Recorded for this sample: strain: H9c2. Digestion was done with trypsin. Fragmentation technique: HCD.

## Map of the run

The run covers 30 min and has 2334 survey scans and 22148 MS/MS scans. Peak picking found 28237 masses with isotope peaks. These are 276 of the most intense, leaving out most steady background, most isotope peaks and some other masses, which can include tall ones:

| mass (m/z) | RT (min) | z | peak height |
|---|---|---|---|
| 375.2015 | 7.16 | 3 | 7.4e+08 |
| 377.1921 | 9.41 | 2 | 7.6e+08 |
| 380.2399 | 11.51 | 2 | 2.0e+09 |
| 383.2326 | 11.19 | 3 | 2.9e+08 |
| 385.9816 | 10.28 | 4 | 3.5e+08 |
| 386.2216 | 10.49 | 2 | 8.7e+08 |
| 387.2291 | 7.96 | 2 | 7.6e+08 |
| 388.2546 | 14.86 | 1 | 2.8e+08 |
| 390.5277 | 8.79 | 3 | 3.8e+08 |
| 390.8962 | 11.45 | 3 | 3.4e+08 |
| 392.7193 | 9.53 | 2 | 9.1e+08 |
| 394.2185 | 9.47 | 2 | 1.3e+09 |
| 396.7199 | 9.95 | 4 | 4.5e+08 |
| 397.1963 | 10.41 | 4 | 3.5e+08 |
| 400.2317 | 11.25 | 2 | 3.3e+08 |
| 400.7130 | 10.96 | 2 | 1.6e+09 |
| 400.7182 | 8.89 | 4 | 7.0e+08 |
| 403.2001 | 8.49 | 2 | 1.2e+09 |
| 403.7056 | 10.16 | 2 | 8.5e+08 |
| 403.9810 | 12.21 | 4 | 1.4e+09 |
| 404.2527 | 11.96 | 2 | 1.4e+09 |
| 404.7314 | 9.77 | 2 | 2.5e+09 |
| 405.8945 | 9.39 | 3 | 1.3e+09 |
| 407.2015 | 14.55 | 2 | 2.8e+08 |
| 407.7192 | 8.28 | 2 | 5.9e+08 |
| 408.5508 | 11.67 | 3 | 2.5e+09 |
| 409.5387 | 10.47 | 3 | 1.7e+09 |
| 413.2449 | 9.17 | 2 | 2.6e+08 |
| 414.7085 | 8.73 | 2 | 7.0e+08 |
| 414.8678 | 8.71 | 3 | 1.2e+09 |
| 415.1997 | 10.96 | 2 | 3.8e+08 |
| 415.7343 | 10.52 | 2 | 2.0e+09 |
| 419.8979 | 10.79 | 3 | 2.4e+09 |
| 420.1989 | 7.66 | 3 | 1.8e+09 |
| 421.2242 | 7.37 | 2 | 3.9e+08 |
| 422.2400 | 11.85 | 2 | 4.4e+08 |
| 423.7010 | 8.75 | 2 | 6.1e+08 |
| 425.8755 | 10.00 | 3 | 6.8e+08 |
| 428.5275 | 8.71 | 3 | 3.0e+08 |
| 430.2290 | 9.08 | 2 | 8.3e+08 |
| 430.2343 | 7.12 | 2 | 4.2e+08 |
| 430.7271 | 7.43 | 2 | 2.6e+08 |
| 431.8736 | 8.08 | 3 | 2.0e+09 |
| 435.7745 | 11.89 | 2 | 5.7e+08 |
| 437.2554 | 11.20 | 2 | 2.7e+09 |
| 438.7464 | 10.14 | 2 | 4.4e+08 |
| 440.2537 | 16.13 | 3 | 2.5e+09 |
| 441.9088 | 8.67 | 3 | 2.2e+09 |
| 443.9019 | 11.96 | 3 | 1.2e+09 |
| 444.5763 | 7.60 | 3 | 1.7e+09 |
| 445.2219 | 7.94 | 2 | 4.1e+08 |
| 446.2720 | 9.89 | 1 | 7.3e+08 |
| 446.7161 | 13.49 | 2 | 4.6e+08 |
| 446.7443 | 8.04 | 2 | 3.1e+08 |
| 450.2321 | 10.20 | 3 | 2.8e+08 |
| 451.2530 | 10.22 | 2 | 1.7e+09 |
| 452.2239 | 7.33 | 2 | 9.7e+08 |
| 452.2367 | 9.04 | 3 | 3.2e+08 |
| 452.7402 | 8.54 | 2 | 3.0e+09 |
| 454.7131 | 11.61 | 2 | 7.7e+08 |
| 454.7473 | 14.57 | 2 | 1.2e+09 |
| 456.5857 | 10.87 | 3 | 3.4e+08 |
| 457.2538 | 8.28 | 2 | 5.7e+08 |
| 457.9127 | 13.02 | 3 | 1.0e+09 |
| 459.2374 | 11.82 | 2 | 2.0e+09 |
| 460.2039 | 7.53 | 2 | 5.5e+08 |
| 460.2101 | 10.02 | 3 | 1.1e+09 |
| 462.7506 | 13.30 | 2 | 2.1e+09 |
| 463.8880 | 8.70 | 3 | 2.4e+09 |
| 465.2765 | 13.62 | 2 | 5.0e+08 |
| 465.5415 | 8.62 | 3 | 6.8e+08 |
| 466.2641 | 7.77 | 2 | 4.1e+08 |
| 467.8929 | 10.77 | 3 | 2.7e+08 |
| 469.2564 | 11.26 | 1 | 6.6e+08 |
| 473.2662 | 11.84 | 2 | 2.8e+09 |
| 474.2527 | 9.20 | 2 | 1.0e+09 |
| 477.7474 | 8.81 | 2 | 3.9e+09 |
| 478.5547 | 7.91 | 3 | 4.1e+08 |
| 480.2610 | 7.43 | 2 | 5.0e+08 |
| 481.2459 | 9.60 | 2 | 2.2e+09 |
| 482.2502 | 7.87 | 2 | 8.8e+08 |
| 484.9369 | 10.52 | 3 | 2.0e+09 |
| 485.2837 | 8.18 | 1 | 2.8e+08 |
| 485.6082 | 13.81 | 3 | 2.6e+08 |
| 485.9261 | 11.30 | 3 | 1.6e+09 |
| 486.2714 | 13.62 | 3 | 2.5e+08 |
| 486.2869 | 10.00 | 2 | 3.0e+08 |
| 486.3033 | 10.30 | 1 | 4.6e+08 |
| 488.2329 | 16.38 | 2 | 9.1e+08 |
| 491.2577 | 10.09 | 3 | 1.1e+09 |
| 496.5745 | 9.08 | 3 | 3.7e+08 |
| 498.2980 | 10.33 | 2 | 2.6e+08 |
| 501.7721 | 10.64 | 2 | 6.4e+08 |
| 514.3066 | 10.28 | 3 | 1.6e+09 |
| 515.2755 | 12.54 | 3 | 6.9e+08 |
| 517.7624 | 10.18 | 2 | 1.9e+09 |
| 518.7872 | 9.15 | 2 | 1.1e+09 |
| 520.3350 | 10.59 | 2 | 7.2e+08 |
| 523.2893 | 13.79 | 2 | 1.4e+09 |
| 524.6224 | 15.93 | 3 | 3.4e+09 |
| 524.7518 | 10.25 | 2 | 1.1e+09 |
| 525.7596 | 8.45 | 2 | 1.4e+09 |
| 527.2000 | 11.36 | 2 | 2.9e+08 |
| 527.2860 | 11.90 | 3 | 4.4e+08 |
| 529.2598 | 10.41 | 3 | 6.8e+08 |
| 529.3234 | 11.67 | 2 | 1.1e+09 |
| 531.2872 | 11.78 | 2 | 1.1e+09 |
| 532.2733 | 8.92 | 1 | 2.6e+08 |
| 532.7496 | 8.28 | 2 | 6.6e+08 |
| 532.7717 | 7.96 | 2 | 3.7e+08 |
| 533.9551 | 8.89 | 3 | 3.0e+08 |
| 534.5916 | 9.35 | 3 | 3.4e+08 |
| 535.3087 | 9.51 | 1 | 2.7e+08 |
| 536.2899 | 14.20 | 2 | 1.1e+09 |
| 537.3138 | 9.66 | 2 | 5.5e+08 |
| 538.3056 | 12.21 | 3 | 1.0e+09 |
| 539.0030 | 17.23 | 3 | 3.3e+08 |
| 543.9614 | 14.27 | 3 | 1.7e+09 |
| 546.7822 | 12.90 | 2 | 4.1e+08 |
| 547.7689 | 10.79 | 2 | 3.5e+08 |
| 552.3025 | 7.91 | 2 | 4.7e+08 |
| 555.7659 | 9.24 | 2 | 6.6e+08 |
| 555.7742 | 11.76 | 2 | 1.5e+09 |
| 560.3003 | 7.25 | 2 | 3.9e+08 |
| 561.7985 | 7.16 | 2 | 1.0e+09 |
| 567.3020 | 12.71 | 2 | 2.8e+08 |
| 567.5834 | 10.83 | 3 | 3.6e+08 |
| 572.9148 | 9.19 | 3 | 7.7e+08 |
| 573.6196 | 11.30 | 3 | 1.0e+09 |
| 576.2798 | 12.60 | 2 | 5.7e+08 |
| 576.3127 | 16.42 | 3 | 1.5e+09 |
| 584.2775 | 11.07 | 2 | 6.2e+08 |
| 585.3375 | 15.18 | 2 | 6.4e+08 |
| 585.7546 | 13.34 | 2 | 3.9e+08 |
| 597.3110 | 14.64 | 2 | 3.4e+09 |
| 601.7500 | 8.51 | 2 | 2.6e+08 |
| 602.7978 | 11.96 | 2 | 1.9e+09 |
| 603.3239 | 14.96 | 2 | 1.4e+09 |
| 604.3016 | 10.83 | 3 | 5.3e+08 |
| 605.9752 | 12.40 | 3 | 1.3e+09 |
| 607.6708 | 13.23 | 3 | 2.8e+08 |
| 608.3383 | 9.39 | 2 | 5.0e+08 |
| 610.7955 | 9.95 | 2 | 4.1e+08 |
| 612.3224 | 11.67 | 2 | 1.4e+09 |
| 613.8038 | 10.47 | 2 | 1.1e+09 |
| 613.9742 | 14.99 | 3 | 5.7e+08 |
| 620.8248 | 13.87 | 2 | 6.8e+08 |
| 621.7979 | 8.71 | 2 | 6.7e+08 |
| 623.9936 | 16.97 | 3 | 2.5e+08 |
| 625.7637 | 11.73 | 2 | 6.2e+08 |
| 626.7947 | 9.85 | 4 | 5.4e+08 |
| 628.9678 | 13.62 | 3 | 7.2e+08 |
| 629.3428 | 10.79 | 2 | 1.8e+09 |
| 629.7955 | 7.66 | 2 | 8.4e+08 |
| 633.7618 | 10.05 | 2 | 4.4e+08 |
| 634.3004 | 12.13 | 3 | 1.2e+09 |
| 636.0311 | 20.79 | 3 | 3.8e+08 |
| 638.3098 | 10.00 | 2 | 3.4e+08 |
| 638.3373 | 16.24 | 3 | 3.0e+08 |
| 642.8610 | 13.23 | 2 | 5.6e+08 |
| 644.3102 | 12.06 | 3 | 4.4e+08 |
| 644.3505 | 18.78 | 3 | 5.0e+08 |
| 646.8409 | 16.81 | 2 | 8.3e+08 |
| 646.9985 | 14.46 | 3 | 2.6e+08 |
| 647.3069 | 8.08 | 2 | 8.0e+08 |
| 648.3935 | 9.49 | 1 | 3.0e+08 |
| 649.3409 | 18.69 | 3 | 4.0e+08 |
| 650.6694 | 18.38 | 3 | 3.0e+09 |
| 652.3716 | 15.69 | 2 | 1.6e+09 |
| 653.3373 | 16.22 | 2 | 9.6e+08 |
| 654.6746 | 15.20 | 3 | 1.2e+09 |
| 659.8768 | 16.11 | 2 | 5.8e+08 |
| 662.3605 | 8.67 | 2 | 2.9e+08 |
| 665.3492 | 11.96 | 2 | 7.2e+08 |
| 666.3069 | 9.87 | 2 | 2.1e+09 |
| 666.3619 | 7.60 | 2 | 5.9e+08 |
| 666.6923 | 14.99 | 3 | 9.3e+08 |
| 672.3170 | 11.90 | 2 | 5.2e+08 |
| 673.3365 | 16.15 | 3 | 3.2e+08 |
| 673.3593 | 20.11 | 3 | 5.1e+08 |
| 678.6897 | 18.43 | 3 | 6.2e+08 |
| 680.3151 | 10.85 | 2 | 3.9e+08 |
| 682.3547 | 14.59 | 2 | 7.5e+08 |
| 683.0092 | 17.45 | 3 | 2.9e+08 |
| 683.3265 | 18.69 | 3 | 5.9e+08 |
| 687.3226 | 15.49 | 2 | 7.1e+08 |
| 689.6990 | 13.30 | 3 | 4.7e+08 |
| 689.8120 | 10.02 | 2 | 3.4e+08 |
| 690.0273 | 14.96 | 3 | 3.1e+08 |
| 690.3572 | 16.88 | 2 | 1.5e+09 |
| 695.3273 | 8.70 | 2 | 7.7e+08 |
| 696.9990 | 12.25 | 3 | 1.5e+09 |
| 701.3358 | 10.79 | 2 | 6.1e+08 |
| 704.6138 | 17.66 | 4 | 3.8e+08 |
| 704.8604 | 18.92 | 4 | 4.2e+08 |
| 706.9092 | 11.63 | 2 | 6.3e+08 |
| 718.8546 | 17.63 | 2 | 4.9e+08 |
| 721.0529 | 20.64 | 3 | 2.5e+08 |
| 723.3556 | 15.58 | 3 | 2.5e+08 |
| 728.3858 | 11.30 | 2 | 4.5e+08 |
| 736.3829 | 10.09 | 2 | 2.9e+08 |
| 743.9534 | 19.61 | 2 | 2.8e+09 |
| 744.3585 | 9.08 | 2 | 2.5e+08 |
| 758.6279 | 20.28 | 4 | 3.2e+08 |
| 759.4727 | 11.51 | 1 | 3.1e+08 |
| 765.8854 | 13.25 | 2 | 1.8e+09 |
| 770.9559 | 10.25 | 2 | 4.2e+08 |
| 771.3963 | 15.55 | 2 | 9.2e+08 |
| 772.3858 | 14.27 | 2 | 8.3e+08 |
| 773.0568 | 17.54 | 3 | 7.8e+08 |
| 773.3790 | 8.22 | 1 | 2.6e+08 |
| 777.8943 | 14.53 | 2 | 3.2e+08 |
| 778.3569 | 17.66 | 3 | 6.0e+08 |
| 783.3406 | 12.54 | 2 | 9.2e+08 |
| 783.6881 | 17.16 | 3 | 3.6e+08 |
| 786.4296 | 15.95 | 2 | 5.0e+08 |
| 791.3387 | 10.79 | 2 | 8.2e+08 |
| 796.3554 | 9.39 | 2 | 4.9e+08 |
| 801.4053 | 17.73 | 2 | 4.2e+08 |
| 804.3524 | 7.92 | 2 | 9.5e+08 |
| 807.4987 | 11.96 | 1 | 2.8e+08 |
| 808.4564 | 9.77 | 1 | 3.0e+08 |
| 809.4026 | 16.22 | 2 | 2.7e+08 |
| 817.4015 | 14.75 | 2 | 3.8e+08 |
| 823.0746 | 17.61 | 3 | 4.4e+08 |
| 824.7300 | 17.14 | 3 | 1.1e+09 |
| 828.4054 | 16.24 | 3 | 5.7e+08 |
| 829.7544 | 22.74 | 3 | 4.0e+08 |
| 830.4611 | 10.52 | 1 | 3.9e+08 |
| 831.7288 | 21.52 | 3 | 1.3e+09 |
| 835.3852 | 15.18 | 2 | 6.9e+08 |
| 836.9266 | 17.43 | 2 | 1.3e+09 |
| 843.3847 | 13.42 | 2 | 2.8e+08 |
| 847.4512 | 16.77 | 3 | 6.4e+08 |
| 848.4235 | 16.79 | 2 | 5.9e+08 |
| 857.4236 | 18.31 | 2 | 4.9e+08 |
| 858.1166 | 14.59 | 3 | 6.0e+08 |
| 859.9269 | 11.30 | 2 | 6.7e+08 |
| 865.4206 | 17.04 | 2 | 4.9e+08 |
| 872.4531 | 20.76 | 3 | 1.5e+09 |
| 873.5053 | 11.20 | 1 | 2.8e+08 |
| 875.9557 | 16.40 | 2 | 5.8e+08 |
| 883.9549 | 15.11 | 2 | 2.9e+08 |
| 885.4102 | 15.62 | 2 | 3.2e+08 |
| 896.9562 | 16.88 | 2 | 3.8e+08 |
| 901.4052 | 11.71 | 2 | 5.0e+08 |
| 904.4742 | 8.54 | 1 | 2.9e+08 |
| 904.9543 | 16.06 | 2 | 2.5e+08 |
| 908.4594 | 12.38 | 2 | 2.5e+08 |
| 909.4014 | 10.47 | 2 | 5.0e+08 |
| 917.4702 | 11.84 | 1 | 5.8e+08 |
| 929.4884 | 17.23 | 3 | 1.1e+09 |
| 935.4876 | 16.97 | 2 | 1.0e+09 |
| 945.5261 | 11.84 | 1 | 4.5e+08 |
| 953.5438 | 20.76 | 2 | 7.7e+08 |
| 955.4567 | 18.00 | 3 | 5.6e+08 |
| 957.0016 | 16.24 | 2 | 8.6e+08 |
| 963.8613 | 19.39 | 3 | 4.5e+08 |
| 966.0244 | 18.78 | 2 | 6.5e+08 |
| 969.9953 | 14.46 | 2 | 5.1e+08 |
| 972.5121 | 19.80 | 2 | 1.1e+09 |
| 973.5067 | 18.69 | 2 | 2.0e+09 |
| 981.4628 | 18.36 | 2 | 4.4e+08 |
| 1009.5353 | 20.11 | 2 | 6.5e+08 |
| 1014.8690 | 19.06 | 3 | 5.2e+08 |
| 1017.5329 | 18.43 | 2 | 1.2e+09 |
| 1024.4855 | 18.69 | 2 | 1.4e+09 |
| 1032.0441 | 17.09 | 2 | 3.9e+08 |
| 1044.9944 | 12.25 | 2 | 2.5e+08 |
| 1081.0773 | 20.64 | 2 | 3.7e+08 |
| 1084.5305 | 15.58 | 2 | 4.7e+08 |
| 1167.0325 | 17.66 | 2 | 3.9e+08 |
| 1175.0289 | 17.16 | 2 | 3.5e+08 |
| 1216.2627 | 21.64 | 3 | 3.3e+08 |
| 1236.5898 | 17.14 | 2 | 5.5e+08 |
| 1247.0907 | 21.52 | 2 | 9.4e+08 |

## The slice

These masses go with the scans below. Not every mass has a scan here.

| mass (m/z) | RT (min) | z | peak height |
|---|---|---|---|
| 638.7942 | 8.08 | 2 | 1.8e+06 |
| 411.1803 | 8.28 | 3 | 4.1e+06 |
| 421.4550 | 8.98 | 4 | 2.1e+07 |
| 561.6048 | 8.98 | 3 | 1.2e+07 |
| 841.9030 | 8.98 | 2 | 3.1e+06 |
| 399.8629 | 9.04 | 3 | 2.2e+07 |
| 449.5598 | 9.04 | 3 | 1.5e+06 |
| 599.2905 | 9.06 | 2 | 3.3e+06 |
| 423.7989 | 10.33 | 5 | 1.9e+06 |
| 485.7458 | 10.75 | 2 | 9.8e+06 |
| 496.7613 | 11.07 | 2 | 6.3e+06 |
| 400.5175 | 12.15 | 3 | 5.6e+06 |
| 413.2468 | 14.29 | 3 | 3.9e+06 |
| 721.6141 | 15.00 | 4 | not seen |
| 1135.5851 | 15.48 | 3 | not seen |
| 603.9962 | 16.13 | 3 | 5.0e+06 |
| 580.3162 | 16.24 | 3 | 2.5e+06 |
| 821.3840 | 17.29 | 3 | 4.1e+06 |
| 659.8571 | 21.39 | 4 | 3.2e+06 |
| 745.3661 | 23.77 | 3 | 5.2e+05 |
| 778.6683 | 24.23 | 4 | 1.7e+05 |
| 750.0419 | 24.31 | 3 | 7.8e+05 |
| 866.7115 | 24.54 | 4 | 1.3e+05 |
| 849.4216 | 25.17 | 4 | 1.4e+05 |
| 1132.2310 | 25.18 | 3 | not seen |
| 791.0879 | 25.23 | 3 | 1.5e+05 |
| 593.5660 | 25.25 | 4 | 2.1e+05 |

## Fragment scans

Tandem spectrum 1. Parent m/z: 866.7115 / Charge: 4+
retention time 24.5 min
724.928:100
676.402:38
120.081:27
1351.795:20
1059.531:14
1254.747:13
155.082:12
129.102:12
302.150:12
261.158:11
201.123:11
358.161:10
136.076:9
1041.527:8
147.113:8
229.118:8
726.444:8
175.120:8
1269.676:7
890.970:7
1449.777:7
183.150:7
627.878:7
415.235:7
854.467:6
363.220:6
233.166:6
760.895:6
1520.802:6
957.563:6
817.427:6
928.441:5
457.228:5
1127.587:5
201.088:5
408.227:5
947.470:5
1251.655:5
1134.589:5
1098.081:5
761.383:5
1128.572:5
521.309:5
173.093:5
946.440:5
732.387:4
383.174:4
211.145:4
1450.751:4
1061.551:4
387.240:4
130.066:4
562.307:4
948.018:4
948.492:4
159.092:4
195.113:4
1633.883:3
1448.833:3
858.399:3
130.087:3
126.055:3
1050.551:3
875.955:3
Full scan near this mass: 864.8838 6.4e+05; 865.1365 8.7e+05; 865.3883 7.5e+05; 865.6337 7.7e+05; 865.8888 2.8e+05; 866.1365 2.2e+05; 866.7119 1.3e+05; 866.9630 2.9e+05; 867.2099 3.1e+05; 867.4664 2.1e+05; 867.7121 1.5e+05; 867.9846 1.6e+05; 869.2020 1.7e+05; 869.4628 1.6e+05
Peptide call: EALFYNHALPLPGFIFLASDIYDHVVLFNK - 0.90
Peak identities: 120.08 -> imm F, 129.10 -> y1-H2O+, 130.09 -> y1-NH3+, 136.08 -> imm Y, 147.11 -> y1+, 173.09 -> a2+, 201.09 -> b2+, 261.16 -> y2+, 302.15 -> int PGF, 408.23 -> y3+, 415.24 -> int LPGF, 521.31 -> y4+, 562.31 -> int PGFIF, 732.39 -> y19+++, 760.90 -> y13++, 817.43 -> y14++, 890.97 -> y15++, 928.44 -> b8-H2O+, 946.44 -> b8+, 1041.53 -> b9-H2O+, 1059.53 -> b9+, 1098.08 -> y19++, 1134.59 -> y9+, 1251.66 -> b11-H2O+, 1269.68 -> b11+, 1520.80 -> y13+, 1633.88 -> y14+

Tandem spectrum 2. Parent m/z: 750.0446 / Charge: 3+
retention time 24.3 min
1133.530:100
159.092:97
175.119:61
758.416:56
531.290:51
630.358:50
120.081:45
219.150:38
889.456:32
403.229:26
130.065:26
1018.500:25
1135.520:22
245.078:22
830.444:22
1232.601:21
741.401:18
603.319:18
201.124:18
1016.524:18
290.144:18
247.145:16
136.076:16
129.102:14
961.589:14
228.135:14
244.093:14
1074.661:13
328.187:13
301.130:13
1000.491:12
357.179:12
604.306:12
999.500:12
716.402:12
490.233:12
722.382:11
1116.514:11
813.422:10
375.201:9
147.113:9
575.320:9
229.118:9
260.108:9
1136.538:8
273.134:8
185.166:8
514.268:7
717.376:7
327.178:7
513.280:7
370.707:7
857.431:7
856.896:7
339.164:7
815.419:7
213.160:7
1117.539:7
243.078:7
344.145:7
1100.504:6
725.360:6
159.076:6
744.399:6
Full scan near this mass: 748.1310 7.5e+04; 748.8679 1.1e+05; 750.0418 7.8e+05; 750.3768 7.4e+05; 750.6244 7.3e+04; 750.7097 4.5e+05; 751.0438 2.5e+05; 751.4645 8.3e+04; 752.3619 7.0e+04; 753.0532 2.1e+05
Peptide call: FVQDLLNWVDEMQVQLDR - 0.99
Peak identities: 120.08 -> imm F, 159.09 -> imm W, 175.12 -> y1+, 201.12 -> int DL-CO, 219.15 -> a2+, 228.14 -> int VQ, 229.12 -> int DL, 244.09 -> int QD, 245.08 -> int DE, 247.15 -> b2+, 260.11 -> int MQ, 273.13 -> int NW-CO, 290.14 -> y2+, 301.13 -> int NW, 344.15 -> int VDE, 357.18 -> int QDL, 370.71 -> y6-H2O++, 375.20 -> b3+, 403.23 -> y3+, 490.23 -> b4+, 513.28 -> y4-H2O+, 514.27 -> y4-NH3+, 531.29 -> y4+, 575.32 -> a5+, 603.32 -> b5+, 630.36 -> y5+, 716.40 -> b6+, 741.40 -> y6-NH3+, 758.42 -> y6+, 813.42 -> b7-NH3+, 830.44 -> b7+, 889.46 -> y7+, 999.50 -> b8-NH3+, 1000.49 -> y8-H2O+, 1016.52 -> b8+, 1018.50 -> y8+, 1116.51 -> y9-NH3+, 1133.53 -> y9+, 1232.60 -> y10+

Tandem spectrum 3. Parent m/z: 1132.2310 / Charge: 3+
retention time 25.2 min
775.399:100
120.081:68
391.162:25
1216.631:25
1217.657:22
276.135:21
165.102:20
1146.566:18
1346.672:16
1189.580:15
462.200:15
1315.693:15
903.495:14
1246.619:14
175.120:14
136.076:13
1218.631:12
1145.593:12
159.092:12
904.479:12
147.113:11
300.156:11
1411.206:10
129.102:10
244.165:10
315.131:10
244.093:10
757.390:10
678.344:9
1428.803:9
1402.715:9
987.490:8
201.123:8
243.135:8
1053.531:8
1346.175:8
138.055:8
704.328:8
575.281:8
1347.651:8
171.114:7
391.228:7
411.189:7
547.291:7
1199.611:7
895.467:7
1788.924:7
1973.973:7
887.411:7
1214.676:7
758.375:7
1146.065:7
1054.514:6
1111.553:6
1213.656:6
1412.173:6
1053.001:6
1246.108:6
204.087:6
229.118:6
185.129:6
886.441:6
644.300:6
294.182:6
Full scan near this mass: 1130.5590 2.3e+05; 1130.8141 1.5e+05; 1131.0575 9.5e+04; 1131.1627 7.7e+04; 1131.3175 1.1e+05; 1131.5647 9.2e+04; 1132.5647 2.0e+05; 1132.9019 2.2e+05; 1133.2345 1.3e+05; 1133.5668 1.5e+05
Peptide call: FQDALESLLSWMADTEELVANQKPPSAEFK - 0.90
Peak identities: 120.08 -> imm F, 129.10 -> y1-H2O+, 147.11 -> y1+, 159.09 -> imm W, 171.11 -> int VA, 185.13 -> int AL, 201.12 -> int SL, 243.14 -> int LE, 244.09 -> int QD, 276.14 -> b2+, 294.18 -> y2+, 300.16 -> int DAL, 315.13 -> int QDA, 391.16 -> b3+, 462.20 -> b4+, 547.29 -> a5+, 575.28 -> b5+, 678.34 -> y6+, 704.33 -> b6+, 757.39 -> y7-H2O+, 758.38 -> y7-NH3+, 775.40 -> y7+, 886.44 -> b8-H2O+, 887.41 -> b8-NH3+, 903.50 -> y8+, 987.49 -> y18++, 1053.00 -> y19++, 1145.59 -> y10+, 1146.07 -> y20++, 1189.58 -> y21++, 1199.61 -> y11-NH3+, 1216.63 -> y11+, 1246.11 -> y22++, 1246.62 -> y22++ isotope, 1315.69 -> y12+, 1346.18 -> y24++, 1346.67 -> y24++ isotope, 1428.80 -> y13+, 1973.97 -> y18+

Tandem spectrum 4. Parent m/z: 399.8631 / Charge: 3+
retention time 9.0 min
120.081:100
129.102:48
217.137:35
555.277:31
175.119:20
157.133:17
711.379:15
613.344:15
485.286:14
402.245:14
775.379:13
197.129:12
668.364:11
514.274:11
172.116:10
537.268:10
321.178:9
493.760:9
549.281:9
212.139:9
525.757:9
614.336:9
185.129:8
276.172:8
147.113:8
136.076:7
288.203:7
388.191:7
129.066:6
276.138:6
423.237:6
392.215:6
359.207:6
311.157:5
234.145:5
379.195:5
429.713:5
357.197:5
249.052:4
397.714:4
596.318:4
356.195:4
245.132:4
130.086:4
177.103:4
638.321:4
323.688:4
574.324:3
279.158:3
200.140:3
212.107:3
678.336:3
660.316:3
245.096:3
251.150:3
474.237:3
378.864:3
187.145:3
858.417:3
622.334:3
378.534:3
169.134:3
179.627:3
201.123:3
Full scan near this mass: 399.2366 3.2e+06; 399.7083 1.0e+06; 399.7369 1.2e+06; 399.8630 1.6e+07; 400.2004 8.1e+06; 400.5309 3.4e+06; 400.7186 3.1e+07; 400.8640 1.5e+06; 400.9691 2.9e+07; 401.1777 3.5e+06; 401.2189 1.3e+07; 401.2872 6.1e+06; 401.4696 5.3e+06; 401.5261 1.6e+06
Peptide call: FKM[Oxidation]PEM[Oxidation]NIR - 0.99
Peak identities: 120.08 -> imm F, 175.12 -> y1+, 212.11 -> b3++, 276.17 -> b2+, 288.20 -> y2+, 356.20 -> y6-CH4SO++, 359.21 -> b3-CH4SO+, 378.53 -> precursor-CH4SO+++, 388.19 -> y6++, 402.25 -> y3+, 485.29 -> y4-CH4SO+, 493.76 -> y8-CH4SO++, 525.76 -> y8++, 549.28 -> y4+, 660.32 -> y5-H2O+, 711.38 -> y6-CH4SO+, 775.38 -> y6+, 858.42 -> y7-CH4SO+

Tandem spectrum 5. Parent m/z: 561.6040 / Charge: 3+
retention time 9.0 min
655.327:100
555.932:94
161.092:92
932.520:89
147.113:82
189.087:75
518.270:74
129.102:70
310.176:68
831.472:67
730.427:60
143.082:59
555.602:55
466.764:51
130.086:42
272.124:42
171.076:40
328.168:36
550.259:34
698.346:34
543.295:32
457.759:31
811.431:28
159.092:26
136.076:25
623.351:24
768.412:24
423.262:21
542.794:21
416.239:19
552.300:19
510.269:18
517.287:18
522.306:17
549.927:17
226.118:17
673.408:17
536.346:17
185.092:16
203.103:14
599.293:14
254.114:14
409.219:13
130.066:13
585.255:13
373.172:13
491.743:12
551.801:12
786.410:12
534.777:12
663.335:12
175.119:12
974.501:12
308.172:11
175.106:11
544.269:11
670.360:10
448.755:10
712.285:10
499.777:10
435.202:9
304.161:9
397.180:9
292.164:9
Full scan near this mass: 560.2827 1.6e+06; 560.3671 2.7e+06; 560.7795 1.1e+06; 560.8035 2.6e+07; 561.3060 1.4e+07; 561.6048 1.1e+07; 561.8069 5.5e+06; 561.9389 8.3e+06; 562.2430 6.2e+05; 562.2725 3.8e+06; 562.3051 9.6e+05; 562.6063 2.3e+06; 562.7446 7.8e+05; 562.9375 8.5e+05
Peptide call: QDNKENWLHSQQR - 0.99
Peak identities: 159.09 -> imm W, 175.12 -> y1+, 328.17 -> y5++, 518.27 -> y4+, 534.78 -> y8++, 555.60 -> precursor-H2O+++, 555.93 -> precursor-NH3+++, 599.29 -> y9++, 655.33 -> y5+, 663.34 -> y10++, 712.29 -> b6-NH3+, 768.41 -> y6+
Probably mixed in: STTTGHLIYK (2+), giving 147.11 -> y1+, 189.09 -> b2+, 310.18 -> y2+, 423.26 -> y3+, 536.35 -> y4+, 673.41 -> y5+, 698.35 -> b7+, 730.43 -> y6+, 811.43 -> b8+, 831.47 -> y7+, 932.52 -> y8+, 974.50 -> b9+

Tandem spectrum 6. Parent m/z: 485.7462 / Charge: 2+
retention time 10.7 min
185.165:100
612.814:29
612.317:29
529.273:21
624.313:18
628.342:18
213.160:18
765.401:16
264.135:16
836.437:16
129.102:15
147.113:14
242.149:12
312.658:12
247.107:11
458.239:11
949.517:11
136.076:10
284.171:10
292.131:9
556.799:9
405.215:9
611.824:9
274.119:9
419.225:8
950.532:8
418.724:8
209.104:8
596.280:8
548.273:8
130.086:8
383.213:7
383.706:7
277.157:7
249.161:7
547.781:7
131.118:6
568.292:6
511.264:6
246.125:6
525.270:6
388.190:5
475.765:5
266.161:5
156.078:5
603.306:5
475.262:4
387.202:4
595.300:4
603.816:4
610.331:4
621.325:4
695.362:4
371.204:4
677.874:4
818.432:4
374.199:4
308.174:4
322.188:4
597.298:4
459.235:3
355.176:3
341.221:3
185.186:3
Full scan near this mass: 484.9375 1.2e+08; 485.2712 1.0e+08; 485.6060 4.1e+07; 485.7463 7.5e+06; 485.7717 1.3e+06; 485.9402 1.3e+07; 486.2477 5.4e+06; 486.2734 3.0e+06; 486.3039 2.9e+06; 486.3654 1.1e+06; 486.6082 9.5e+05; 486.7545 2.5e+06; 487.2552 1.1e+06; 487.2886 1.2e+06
Peptide call: no peptide assigned
Part of the spectrum fits: VIQYLAHVASSHK (3+), giving 147.11 -> y1+, 213.16 -> b2+, 284.17 -> y2+, 341.22 -> b3+, 371.20 -> y3+, 458.24 -> y4+, 529.27 -> y5+, 628.34 -> y6+, 765.40 -> y7+, 836.44 -> y8+, 949.52 -> y9+

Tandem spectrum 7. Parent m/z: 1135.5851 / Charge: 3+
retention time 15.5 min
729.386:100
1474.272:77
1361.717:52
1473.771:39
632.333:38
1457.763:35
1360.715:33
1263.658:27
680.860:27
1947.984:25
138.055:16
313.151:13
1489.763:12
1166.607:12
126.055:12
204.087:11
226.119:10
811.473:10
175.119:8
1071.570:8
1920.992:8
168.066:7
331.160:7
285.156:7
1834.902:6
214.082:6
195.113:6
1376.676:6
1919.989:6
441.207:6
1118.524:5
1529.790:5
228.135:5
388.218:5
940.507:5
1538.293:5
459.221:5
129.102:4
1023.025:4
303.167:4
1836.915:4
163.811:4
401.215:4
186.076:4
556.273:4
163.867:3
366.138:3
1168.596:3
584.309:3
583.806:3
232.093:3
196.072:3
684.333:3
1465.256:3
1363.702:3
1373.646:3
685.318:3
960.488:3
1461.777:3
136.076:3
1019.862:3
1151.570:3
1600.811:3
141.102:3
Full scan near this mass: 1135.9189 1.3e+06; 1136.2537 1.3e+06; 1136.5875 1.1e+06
Peptide call: GSSVQPQPVQVRPSEEELPPPPEEPVTLPER - 0.99
Peak identities: 175.12 -> y1+, 195.11 -> int PP, 214.08 -> b3-H2O+, 226.12 -> int QP, 228.14 -> int VQ, 232.09 -> b3+, 303.17 -> a4+, 313.15 -> b4-H2O+, 331.16 -> b4+, 401.22 -> y3+, 441.21 -> b5-H2O+, 459.22 -> b5+, 556.27 -> b6+, 583.81 -> y10++, 584.31 -> y10++ isotope, 632.33 -> b12++, 680.86 -> b13++, 684.33 -> b7+, 729.39 -> y13++, 811.47 -> y7+, 940.51 -> y8+, 1023.03 -> b19++, 1166.61 -> y10+, 1168.60 -> b22++, 1263.66 -> b12+, 1360.72 -> b13+, 1361.72 -> b13+ isotope, 1457.76 -> y13+, 1465.26 -> y26-NH3++, 1473.77 -> y26++, 1474.27 -> y26++ isotope, 1834.90 -> b17+, 1919.99 -> a18+, 1920.99 -> a18+ isotope, 1947.98 -> b18+

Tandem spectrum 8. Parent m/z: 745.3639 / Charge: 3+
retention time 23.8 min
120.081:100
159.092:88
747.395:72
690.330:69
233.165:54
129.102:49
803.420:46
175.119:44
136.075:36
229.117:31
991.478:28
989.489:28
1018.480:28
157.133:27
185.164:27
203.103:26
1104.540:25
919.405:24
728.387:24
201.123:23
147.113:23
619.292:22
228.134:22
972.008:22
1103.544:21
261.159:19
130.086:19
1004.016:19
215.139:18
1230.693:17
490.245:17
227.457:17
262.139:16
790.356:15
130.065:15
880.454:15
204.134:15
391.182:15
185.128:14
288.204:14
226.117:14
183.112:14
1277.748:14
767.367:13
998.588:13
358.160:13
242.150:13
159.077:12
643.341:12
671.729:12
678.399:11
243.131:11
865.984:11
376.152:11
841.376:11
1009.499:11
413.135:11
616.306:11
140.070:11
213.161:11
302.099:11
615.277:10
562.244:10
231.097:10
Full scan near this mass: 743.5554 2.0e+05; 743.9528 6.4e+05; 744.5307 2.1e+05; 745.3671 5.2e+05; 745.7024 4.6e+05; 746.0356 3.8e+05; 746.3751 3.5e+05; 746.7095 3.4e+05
Peptide call: LFGEDEVEVLNWLAEVEDK - 0.99
Peak identities: 120.08 -> imm F, 129.10 -> y1-H2O+, 130.09 -> y1-NH3+, 147.11 -> y1+, 157.13 -> int LA-CO, 159.09 -> imm W, 185.13 -> int LA, 185.16 -> int VL-CO, 201.12 -> int EV-CO, 213.16 -> int VL, 228.13 -> int LN, 229.12 -> int EV, 233.17 -> a2+, 261.16 -> b2+, 262.14 -> y2+, 302.10 -> int GED, 358.16 -> int EVE, 391.18 -> y3+, 490.25 -> y4+, 562.24 -> b5+, 619.29 -> y5+, 690.33 -> y6+, 790.36 -> b7+, 803.42 -> y7+, 919.41 -> b8+, 989.49 -> y8+, 1018.48 -> b9+, 1103.54 -> y9+, 1104.54 -> y9+ isotope

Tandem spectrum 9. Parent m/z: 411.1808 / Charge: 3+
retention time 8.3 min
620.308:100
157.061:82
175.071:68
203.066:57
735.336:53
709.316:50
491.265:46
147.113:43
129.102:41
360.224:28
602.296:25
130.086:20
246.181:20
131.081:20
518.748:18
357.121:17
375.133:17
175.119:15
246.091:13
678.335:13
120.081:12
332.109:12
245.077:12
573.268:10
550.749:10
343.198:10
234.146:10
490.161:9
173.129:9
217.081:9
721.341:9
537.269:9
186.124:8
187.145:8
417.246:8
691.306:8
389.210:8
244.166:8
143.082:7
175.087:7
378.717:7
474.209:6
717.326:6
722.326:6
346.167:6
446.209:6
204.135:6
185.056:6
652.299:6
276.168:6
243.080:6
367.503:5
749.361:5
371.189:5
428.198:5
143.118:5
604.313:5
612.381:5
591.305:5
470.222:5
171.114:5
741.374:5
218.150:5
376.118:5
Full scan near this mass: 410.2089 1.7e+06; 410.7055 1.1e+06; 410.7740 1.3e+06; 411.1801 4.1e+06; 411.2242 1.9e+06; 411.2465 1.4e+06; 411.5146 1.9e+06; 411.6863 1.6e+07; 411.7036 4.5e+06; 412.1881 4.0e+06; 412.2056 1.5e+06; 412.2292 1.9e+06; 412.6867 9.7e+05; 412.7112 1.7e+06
Peptide call: MPDM[Oxidation]HVNM[Oxidation]PK - 0.85
Peak identities: 129.10 -> y1-H2O+, 130.09 -> y1-NH3+, 147.11 -> y1+, 244.17 -> y2+, 367.50 -> y9+++, 371.19 -> y6++, 518.75 -> y9-CH4SO++, 550.75 -> y9++, 604.31 -> y5+, 741.37 -> y6+

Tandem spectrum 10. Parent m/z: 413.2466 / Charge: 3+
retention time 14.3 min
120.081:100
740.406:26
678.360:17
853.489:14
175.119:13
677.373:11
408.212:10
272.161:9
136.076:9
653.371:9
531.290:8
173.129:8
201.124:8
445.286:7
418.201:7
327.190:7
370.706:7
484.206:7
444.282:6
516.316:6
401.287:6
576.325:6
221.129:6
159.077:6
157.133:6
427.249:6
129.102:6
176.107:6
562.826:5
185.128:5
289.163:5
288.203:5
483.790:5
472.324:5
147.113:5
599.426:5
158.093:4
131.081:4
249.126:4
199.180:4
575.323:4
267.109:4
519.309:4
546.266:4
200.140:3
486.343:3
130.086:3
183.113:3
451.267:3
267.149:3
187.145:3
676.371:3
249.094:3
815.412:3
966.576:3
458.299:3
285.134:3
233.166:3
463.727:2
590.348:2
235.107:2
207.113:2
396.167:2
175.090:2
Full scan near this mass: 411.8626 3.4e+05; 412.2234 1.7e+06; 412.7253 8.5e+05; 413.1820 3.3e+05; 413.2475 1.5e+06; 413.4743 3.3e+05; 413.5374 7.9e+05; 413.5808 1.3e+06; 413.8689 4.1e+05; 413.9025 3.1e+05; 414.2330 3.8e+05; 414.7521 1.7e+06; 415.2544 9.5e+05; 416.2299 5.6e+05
Peptide call: LSALLSHDLLR - 0.99
Peak identities: 158.09 -> y1-NH3+, 173.13 -> a2+, 175.12 -> y1+, 183.11 -> b2-H2O+, 201.12 -> b2+, 272.16 -> b3+, 288.20 -> y2+, 327.19 -> y5++, 370.71 -> y6++, 401.29 -> y3+, 427.25 -> y7++, 451.27 -> int LLSH, 483.79 -> y8++, 516.32 -> y4+, 519.31 -> y9++, 562.83 -> y10++, 653.37 -> y5+, 740.41 -> y6+, 853.49 -> y7+, 966.58 -> y8+

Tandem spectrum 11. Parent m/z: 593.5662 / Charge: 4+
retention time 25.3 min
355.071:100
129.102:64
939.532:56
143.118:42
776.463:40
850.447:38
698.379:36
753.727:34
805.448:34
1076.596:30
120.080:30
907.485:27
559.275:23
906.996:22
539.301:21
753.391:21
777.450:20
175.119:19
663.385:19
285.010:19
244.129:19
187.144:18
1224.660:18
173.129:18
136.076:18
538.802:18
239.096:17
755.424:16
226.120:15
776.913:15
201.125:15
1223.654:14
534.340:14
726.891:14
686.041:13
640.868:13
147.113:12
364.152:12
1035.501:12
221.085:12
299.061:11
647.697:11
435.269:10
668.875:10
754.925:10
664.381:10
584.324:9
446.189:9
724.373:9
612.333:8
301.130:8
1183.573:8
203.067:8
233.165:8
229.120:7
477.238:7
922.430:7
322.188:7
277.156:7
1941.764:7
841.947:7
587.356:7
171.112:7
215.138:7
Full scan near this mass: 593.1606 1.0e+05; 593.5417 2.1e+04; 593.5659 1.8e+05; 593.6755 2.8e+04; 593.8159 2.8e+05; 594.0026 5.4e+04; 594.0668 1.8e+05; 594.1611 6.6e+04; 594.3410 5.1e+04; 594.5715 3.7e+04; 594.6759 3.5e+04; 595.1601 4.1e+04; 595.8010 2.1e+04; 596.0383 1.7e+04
Peptide call: ISDDKIFTDIFHYLEVLFR - 0.99
Peak identities: 120.08 -> imm F, 136.08 -> imm Y, 173.13 -> a2+, 175.12 -> y1+, 201.13 -> b2+, 203.07 -> int SD, 229.12 -> int DI, 244.13 -> int DK, 277.16 -> int YL, 301.13 -> int HY, 322.19 -> y2+, 364.15 -> int FTD, 435.27 -> y3+, 446.19 -> int SDDK, 477.24 -> int IFTD, 534.34 -> y4+, 538.80 -> y8++, 539.30 -> y8++ isotope, 559.28 -> b5+, 612.33 -> y9++, 647.70 -> y15+++, 663.39 -> y5+, 668.88 -> y10++, 686.04 -> y16+++, 724.37 -> y17+++, 753.39 -> y18+++, 753.73 -> y18+++ isotope, 776.46 -> y6+, 776.91 -> y12++, 841.95 -> y13-NH3++, 850.45 -> y13++, 907.00 -> y14++, 939.53 -> y7+, 1035.50 -> b9+, 1076.60 -> y8+, 1223.65 -> y9+, 1224.66 -> y9+ isotope

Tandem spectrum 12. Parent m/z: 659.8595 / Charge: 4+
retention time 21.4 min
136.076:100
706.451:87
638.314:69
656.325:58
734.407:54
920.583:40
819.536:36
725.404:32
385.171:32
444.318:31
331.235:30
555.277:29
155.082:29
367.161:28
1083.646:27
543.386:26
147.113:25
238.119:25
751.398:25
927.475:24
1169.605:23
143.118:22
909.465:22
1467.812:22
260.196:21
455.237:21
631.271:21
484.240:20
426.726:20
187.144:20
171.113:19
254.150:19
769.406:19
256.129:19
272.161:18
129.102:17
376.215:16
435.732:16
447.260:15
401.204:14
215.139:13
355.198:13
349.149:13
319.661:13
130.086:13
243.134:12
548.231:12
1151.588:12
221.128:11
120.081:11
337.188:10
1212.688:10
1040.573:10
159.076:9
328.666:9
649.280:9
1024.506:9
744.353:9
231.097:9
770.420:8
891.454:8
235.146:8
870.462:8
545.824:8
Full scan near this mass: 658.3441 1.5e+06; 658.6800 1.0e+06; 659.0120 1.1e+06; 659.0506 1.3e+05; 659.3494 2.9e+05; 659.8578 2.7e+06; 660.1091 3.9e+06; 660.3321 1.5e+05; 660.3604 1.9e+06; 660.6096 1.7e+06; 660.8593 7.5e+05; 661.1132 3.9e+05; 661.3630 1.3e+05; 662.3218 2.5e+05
Peptide call: no peptide assigned

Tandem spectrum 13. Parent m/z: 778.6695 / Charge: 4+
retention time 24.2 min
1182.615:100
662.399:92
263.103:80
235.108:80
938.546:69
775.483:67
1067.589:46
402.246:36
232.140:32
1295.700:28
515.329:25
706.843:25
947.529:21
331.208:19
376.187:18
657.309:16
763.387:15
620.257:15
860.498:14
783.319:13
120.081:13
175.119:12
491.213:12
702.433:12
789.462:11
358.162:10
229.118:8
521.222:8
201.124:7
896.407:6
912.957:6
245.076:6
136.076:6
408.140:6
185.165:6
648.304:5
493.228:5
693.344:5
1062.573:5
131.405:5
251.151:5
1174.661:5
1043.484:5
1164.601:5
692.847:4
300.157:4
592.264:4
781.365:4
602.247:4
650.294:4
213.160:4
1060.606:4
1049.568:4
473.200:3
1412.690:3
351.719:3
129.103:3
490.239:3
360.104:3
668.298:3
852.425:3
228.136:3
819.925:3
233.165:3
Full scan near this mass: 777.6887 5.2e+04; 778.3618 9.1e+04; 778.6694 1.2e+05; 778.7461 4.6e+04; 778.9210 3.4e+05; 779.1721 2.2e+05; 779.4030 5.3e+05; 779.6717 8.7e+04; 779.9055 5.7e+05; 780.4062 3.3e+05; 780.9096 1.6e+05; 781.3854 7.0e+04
Peptide call: IHFDMHGFLTNVILADLNLSASPFLLGR - 0.99
Peak identities: 120.08 -> imm F, 175.12 -> y1+, 232.14 -> y2+, 251.15 -> b2+, 351.72 -> y6++, 493.23 -> b8++, 648.30 -> b11-H2O++, 657.31 -> b11++, 702.43 -> y6+, 706.84 -> b12++, 763.39 -> b13++, 789.46 -> y7+, 819.93 -> b14++, 860.50 -> y8+, 912.96 -> b16++, 947.53 -> y9+, 1060.61 -> y10+, 1174.66 -> y11+, 1412.69 -> b12+

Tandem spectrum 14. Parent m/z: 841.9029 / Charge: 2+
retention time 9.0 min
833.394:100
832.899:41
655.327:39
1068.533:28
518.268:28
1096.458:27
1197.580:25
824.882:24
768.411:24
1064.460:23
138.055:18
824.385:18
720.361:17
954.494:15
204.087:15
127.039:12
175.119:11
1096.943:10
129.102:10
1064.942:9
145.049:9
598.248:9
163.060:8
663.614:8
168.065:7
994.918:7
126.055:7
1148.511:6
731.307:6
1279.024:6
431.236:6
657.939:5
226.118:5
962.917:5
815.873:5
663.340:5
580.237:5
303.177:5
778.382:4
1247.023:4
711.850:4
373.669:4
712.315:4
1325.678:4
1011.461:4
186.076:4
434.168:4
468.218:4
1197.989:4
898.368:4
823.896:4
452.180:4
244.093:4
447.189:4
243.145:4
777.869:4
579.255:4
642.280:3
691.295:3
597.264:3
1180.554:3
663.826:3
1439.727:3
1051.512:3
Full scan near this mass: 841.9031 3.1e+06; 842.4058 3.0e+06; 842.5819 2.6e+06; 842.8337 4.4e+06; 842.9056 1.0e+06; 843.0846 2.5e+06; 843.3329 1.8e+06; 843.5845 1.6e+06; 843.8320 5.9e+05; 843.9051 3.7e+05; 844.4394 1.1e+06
The same neutral mass as scan 5, in a different charge state and at about the same time. Recurring here: scan 5's y1+, y4+, y5+, y6+ and y10++.
Peptide call: QDNKENWLHSQQR - 0.99
Peak identities: 175.12 -> y1+, 243.15 -> int NK, 244.09 -> b2+, 303.18 -> y2+, 431.24 -> y3+, 468.22 -> b4-H2O+, 518.27 -> y4+, 597.26 -> b5-H2O+, 598.25 -> b5-NH3+, 655.33 -> y5+, 663.34 -> y10++, 711.85 -> y11-NH3++, 720.36 -> y11++, 768.41 -> y6+, 777.87 -> y12++, 832.90 -> precursor-H2O++, 833.39 -> precursor-NH3++, 898.37 -> b7-NH3+, 954.49 -> y7+, 1011.46 -> b8-NH3+, 1051.51 -> y8-NH3+, 1068.53 -> y8+, 1148.51 -> b9-NH3+, 1180.55 -> y9-NH3+, 1197.58 -> y9+, 1325.68 -> y10+, 1439.73 -> y11+

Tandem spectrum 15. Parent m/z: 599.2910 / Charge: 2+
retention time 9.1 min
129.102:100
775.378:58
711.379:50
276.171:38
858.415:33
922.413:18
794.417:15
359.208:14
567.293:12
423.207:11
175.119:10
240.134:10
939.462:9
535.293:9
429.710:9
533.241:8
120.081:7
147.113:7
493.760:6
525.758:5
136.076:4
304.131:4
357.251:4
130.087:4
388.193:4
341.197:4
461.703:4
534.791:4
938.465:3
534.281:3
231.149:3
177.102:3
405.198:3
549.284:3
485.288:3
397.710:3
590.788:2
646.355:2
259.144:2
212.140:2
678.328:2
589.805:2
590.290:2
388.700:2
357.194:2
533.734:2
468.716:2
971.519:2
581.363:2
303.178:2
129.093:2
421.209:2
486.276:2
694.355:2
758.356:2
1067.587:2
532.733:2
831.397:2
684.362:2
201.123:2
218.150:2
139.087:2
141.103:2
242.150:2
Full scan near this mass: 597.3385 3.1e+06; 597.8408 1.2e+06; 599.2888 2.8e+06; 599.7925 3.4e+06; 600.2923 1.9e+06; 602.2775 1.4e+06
The same neutral mass as scan 4, in a different charge state and at about the same time. Shared peaks include scan 4's b2+, y1+, y4+, y6+, y6++ and y8++.
Peptide call: FKM[Oxidation]PEM[Oxidation]NIR - 0.99
Peak identities: 120.08 -> imm F, 175.12 -> y1+, 259.14 -> b2-NH3+, 276.17 -> b2+, 359.21 -> b3-CH4SO+, 388.19 -> y6++, 405.20 -> b3-H2O+, 423.21 -> b3+, 493.76 -> y8-CH4SO++, 525.76 -> y8++, 549.28 -> y4+, 567.29 -> precursor-CH4SO++, 590.29 -> precursor-H2O++, 590.79 -> precursor-H2O++ isotope, 678.33 -> y5+, 711.38 -> y6-CH4SO+, 758.36 -> y6-NH3+, 775.38 -> y6+, 858.42 -> y7-CH4SO+, 922.41 -> y7+

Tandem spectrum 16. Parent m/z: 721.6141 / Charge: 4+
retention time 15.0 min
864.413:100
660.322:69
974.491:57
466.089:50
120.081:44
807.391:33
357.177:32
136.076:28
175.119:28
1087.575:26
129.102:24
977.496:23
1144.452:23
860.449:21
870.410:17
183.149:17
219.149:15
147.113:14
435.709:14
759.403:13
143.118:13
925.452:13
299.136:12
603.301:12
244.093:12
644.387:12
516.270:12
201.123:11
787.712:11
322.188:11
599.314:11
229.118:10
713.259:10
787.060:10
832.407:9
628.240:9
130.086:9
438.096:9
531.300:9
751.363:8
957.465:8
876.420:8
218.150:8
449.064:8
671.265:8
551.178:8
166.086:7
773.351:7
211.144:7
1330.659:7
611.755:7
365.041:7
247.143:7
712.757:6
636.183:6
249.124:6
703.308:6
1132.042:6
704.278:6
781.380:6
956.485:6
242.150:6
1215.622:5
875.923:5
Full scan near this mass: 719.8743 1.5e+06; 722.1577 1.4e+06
Peptide call: GLPLGSPPDSIVSPHHTSEDSELIAEAK - 0.90
Peak identities: 129.10 -> y1-H2O+, 130.09 -> y1-NH3+, 143.12 -> a2+, 147.11 -> y1+, 201.12 -> y2-NH3+, 218.15 -> y2+, 644.39 -> y6+, 787.06 -> y22+++, 832.41 -> y15++, 875.92 -> y16++, 876.42 -> y16++ isotope, 925.45 -> y17++

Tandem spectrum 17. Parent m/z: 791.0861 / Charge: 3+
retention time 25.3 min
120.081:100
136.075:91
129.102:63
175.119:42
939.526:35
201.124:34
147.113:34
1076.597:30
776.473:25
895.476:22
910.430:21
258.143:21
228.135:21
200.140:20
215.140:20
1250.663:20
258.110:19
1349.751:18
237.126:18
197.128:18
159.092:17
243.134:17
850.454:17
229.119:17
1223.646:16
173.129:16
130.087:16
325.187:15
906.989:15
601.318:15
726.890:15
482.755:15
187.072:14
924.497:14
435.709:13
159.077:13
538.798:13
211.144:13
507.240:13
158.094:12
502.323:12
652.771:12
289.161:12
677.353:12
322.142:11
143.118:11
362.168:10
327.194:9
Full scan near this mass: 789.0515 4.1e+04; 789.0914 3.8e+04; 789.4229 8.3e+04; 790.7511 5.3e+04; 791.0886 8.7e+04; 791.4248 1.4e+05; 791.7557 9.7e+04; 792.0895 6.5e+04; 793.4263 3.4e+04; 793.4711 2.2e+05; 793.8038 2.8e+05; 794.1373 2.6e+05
Same neutral mass as scan 11, in a different charge state and at about the same time. Shared peaks include that scan's y1+, y6+, y7+, y8+, y8++, y9+, y13++ and y14++.
Peptide call: ISDDKIFTDIFHYLEVLFR - 0.90
Peak identities: 120.08 -> imm F, 136.08 -> imm Y, 158.09 -> y1-NH3+, 173.13 -> a2+, 175.12 -> y1+, 201.12 -> b2+, 215.14 -> int LE-CO, 229.12 -> int DI, 243.13 -> int LE, 538.80 -> y8++, 776.47 -> y6+, 850.45 -> y13++, 906.99 -> y14++, 939.53 -> y7+, 1076.60 -> y8+, 1223.65 -> y9+

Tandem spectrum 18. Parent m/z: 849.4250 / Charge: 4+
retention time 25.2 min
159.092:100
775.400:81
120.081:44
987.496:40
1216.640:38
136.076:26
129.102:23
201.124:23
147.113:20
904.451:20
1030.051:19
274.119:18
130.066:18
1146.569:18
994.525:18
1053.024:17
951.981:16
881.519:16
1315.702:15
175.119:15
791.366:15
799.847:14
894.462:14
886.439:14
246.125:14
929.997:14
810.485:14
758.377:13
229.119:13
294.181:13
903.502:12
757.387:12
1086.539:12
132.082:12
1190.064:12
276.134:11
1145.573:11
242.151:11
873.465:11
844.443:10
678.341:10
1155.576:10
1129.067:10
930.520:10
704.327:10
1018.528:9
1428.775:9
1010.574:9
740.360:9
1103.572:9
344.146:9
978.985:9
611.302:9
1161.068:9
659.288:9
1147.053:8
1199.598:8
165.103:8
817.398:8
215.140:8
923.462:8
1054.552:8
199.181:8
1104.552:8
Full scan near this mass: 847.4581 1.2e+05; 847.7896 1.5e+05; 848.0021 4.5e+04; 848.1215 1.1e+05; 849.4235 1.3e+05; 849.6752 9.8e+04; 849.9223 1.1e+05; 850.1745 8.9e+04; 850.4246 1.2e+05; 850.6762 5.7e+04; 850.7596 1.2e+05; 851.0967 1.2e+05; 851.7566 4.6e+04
Same neutral mass as scan 3, in a different charge state and at about the same time. Recurring here: scan 3's y7+, y8+, y10+, y11+, y12+, y13+, y18++ and y19++.
Peptide call: FQDALESLLSWMADTEELVANQKPPSAEFK - 0.90
Peak identities: 120.08 -> imm F, 129.10 -> y1-H2O+, 147.11 -> y1+, 159.09 -> imm W, 201.12 -> int SL, 246.13 -> int SW-CO, 274.12 -> int SW, 276.13 -> b2+, 294.18 -> y2+, 678.34 -> y6+, 704.33 -> b6+, 757.39 -> y7-H2O+, 758.38 -> y7-NH3+, 775.40 -> y7+, 791.37 -> b7+, 886.44 -> b8-H2O+, 894.46 -> y16++, 903.50 -> y8+, 904.45 -> b8+, 951.98 -> y17++, 978.99 -> y18-NH3++, 987.50 -> y18++, 1053.02 -> y19++, 1086.54 -> b10-H2O+, 1104.55 -> b10+, 1145.57 -> y10+, 1199.60 -> y11-NH3+, 1216.64 -> y11+, 1315.70 -> y12+, 1428.78 -> y13+

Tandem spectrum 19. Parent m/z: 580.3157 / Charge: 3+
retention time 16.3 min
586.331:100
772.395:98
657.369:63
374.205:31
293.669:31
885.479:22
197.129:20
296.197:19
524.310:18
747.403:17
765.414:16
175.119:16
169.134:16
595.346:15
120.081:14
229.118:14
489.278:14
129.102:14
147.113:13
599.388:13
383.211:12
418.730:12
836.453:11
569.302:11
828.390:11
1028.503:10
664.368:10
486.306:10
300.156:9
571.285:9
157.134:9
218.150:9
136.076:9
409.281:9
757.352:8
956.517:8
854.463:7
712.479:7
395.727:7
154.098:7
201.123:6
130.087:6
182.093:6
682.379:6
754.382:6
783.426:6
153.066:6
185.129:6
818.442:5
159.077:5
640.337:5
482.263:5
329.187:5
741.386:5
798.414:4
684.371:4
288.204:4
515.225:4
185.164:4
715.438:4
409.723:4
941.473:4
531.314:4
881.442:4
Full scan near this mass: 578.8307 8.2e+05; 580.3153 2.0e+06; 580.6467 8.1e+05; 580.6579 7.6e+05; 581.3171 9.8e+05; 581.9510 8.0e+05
Peptide call: PVVIDASTAIDAPSNLR - 0.99
Peak identities: 157.13 -> int AI-CO, 159.08 -> int AS, 169.13 -> a2+, 175.12 -> y1+, 185.13 -> int AI, 197.13 -> b2+, 201.12 -> int ID-CO, 229.12 -> int ID, 288.20 -> y2+, 293.67 -> y5++, 296.20 -> b3+, 300.16 -> int IDA, 329.19 -> y6++, 409.28 -> b4+, 489.28 -> y4+, 524.31 -> b5+, 569.30 -> y5-NH3+, 586.33 -> y5+, 595.35 -> b6+, 640.34 -> y6-NH3+, 657.37 -> y6+, 664.37 -> b7-H2O+, 682.38 -> b7+, 754.38 -> y7-H2O+, 765.41 -> b8-H2O+, 772.40 -> y7+, 783.43 -> b8+, 836.45 -> b9-H2O+, 854.46 -> b9+, 885.48 -> y8+, 956.52 -> y9+

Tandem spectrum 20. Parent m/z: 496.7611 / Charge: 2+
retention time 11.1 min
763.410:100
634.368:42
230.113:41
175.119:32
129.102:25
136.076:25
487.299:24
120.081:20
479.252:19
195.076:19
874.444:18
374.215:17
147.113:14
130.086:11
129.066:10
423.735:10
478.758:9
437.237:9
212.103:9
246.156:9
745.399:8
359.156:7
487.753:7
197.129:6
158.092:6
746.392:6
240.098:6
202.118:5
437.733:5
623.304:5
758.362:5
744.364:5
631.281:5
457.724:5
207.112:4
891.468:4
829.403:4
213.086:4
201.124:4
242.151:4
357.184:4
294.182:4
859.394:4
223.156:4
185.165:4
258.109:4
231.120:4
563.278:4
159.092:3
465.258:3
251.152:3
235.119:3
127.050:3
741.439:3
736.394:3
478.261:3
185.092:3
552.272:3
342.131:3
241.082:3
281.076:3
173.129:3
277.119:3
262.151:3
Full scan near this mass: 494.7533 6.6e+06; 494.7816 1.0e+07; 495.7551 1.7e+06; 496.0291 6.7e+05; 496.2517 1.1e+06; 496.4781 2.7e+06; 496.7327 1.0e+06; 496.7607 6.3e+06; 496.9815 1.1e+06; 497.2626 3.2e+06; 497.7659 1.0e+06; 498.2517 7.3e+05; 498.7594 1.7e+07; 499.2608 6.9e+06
Peptide call: TQEFLQAR - 0.99
Peak identities: 120.08 -> imm F, 158.09 -> y1-NH3+, 175.12 -> y1+, 202.12 -> a2+, 212.10 -> b2-H2O+, 213.09 -> b2-NH3+, 230.11 -> b2+, 231.12 -> b2+ isotope, 240.10 -> int QE-H2O, 242.15 -> int LQ, 246.16 -> y2+, 258.11 -> int QE, 277.12 -> int EF, 342.13 -> b3-NH3+, 357.18 -> y3-NH3+, 359.16 -> b3+, 374.22 -> y3+, 437.24 -> y7-H2O++, 487.30 -> y4+, 487.75 -> precursor-H2O++, 634.37 -> y5+, 745.40 -> y6-H2O+, 763.41 -> y6+, 874.44 -> y7-NH3+, 891.47 -> y7+

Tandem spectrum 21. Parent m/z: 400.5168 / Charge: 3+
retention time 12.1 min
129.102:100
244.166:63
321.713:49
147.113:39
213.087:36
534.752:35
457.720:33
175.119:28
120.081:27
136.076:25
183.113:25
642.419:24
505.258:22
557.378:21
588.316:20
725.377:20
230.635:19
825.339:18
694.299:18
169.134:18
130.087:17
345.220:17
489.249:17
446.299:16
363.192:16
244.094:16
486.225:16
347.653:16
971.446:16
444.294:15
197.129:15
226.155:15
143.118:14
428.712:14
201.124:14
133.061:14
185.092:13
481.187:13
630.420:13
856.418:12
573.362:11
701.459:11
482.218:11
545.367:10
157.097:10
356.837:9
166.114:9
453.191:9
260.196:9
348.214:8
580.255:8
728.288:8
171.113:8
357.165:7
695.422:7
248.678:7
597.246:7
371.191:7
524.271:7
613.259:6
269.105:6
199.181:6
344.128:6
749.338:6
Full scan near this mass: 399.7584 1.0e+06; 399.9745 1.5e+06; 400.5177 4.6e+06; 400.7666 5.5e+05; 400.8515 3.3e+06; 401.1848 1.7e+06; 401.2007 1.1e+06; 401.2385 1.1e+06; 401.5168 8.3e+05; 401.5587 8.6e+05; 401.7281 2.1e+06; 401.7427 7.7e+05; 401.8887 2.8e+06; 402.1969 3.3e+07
Relative to scan 9, this peptide measures about 31.99 Da lighter. The peaks in common include scan 9's y1+ and y2+. Shifted by that mass, divided by the ion's charge: scan 9's y9++ to 534.75, y9+++ to 356.84.
Peptide call: MPDMHVNMPK - 0.99
Peak identities: 129.10 -> y1-H2O+, 130.09 -> y1-NH3+, 147.11 -> y1+, 226.16 -> y2-H2O+, 244.17 -> y2+, 344.13 -> b3+, 356.84 -> y9+++, 363.19 -> y6++, 428.71 -> y7++, 481.19 -> int PDMH, 482.22 -> int MHVN, 486.23 -> y8++, 489.25 -> y4+, 534.75 -> y9++, 580.26 -> int PDMHV, 588.32 -> y5+, 694.30 -> int PDMHVN, 725.38 -> y6+, 825.34 -> b7+, 856.42 -> y7+, 971.45 -> y8+

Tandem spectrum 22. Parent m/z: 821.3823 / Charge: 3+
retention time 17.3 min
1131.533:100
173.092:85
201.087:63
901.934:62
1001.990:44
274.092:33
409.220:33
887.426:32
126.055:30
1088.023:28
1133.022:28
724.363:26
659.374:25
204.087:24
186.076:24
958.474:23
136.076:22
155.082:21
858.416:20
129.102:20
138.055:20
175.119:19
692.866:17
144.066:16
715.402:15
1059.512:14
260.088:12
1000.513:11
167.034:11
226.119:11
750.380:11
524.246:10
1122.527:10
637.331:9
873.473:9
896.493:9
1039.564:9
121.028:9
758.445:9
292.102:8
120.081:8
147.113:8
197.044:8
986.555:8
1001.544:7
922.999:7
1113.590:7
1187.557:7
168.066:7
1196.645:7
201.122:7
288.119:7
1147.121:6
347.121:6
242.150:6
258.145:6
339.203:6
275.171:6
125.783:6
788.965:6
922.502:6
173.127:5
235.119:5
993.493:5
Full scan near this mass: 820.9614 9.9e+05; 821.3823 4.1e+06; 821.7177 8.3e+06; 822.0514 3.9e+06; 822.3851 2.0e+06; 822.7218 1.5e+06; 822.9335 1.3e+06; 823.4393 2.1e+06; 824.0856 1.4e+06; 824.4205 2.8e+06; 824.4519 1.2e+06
Peptide call: AESGDSLSSEDRDLLYSIDAYR - 0.99
Peak identities: 136.08 -> imm Y, 173.09 -> a2+, 173.13 -> int SL-CO, 175.12 -> y1+, 201.09 -> b2+, 201.12 -> int SL, 260.09 -> int SGD, 288.12 -> b3+, 347.12 -> int SGDS, 409.22 -> y3+, 524.25 -> y4+, 637.33 -> y5+, 692.87 -> y11++, 724.36 -> y6+, 750.38 -> y12++, 858.42 -> y14++, 887.43 -> y7+, 901.93 -> y15++, 958.47 -> y16++, 1000.51 -> y8+, 1001.99 -> y17++, 1059.51 -> y18++, 1088.02 -> y19++, 1113.59 -> y9+, 1122.53 -> y20-H2O++, 1131.53 -> y20++

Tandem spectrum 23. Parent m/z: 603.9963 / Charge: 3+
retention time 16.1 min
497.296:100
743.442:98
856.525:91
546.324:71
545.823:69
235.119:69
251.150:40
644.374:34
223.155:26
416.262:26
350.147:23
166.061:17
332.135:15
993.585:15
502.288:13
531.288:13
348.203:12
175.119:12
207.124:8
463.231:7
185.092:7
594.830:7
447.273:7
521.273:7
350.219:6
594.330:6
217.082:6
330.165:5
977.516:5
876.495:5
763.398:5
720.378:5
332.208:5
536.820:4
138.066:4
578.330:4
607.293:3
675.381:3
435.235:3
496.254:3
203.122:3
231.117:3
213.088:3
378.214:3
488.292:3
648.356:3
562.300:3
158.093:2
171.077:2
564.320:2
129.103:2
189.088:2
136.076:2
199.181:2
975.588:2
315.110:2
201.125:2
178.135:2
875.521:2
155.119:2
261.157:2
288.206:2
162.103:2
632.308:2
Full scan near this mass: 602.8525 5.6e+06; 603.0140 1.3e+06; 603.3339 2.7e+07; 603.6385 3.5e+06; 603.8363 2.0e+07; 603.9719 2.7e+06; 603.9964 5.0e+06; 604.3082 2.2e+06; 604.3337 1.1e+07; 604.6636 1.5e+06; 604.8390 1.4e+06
Peptide call: LHNNQLISELESSVVK - 0.90
Peak identities: 129.10 -> y1-H2O+, 223.16 -> a2+, 231.12 -> b4-H2O++, 251.15 -> b2+, 330.17 -> int ISE, 502.29 -> y5-NH3+, 607.29 -> b5+, 648.36 -> y6+, 720.38 -> b6+, 977.52 -> y9+

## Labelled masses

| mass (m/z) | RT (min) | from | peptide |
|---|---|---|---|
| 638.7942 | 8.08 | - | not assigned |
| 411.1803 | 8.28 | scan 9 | MPDM[Oxidation]HVNM[Oxidation]PK |
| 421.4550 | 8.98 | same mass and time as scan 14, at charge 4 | QDNKENWLHSQQR |
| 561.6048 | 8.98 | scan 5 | QDNKENWLHSQQR |
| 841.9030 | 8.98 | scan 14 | QDNKENWLHSQQR |
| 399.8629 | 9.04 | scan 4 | FKM[Oxidation]PEM[Oxidation]NIR |
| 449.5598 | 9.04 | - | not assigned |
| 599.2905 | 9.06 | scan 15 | FKM[Oxidation]PEM[Oxidation]NIR |
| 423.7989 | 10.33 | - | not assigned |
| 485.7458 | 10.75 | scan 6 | not assigned |
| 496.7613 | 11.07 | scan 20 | TQEFLQAR |
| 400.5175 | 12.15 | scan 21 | MPDMHVNMPK |
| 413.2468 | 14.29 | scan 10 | LSALLSHDLLR |
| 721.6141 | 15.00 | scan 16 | GLPLGSPPDSIVSPHHTSEDSELIAEAK |
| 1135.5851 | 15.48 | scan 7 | GSSVQPQPVQVRPSEEELPPPPEEPVTLPER |
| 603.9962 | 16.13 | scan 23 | LHNNQLISELESSVVK |
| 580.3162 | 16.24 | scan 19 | PVVIDASTAIDAPSNLR |
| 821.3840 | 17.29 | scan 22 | AESGDSLSSEDRDLLYSIDAYR |
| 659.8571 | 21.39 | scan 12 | not assigned |
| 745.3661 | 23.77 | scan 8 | LFGEDEVEVLNWLAEVEDK |
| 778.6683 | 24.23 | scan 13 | IHFDMHGFLTNVILADLNLSASPFLLGR |
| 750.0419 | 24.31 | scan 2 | FVQDLLNWVDEMQVQLDR |
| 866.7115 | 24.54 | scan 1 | EALFYNHALPLPGFIFLASDIYDHVVLFNK |
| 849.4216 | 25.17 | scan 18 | FQDALESLLSWMADTEELVANQKPPSAEFK |
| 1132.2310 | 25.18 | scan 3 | FQDALESLLSWMADTEELVANQKPPSAEFK |
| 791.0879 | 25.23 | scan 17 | ISDDKIFTDIFHYLEVLFR |
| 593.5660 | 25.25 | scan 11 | ISDDKIFTDIFHYLEVLFR |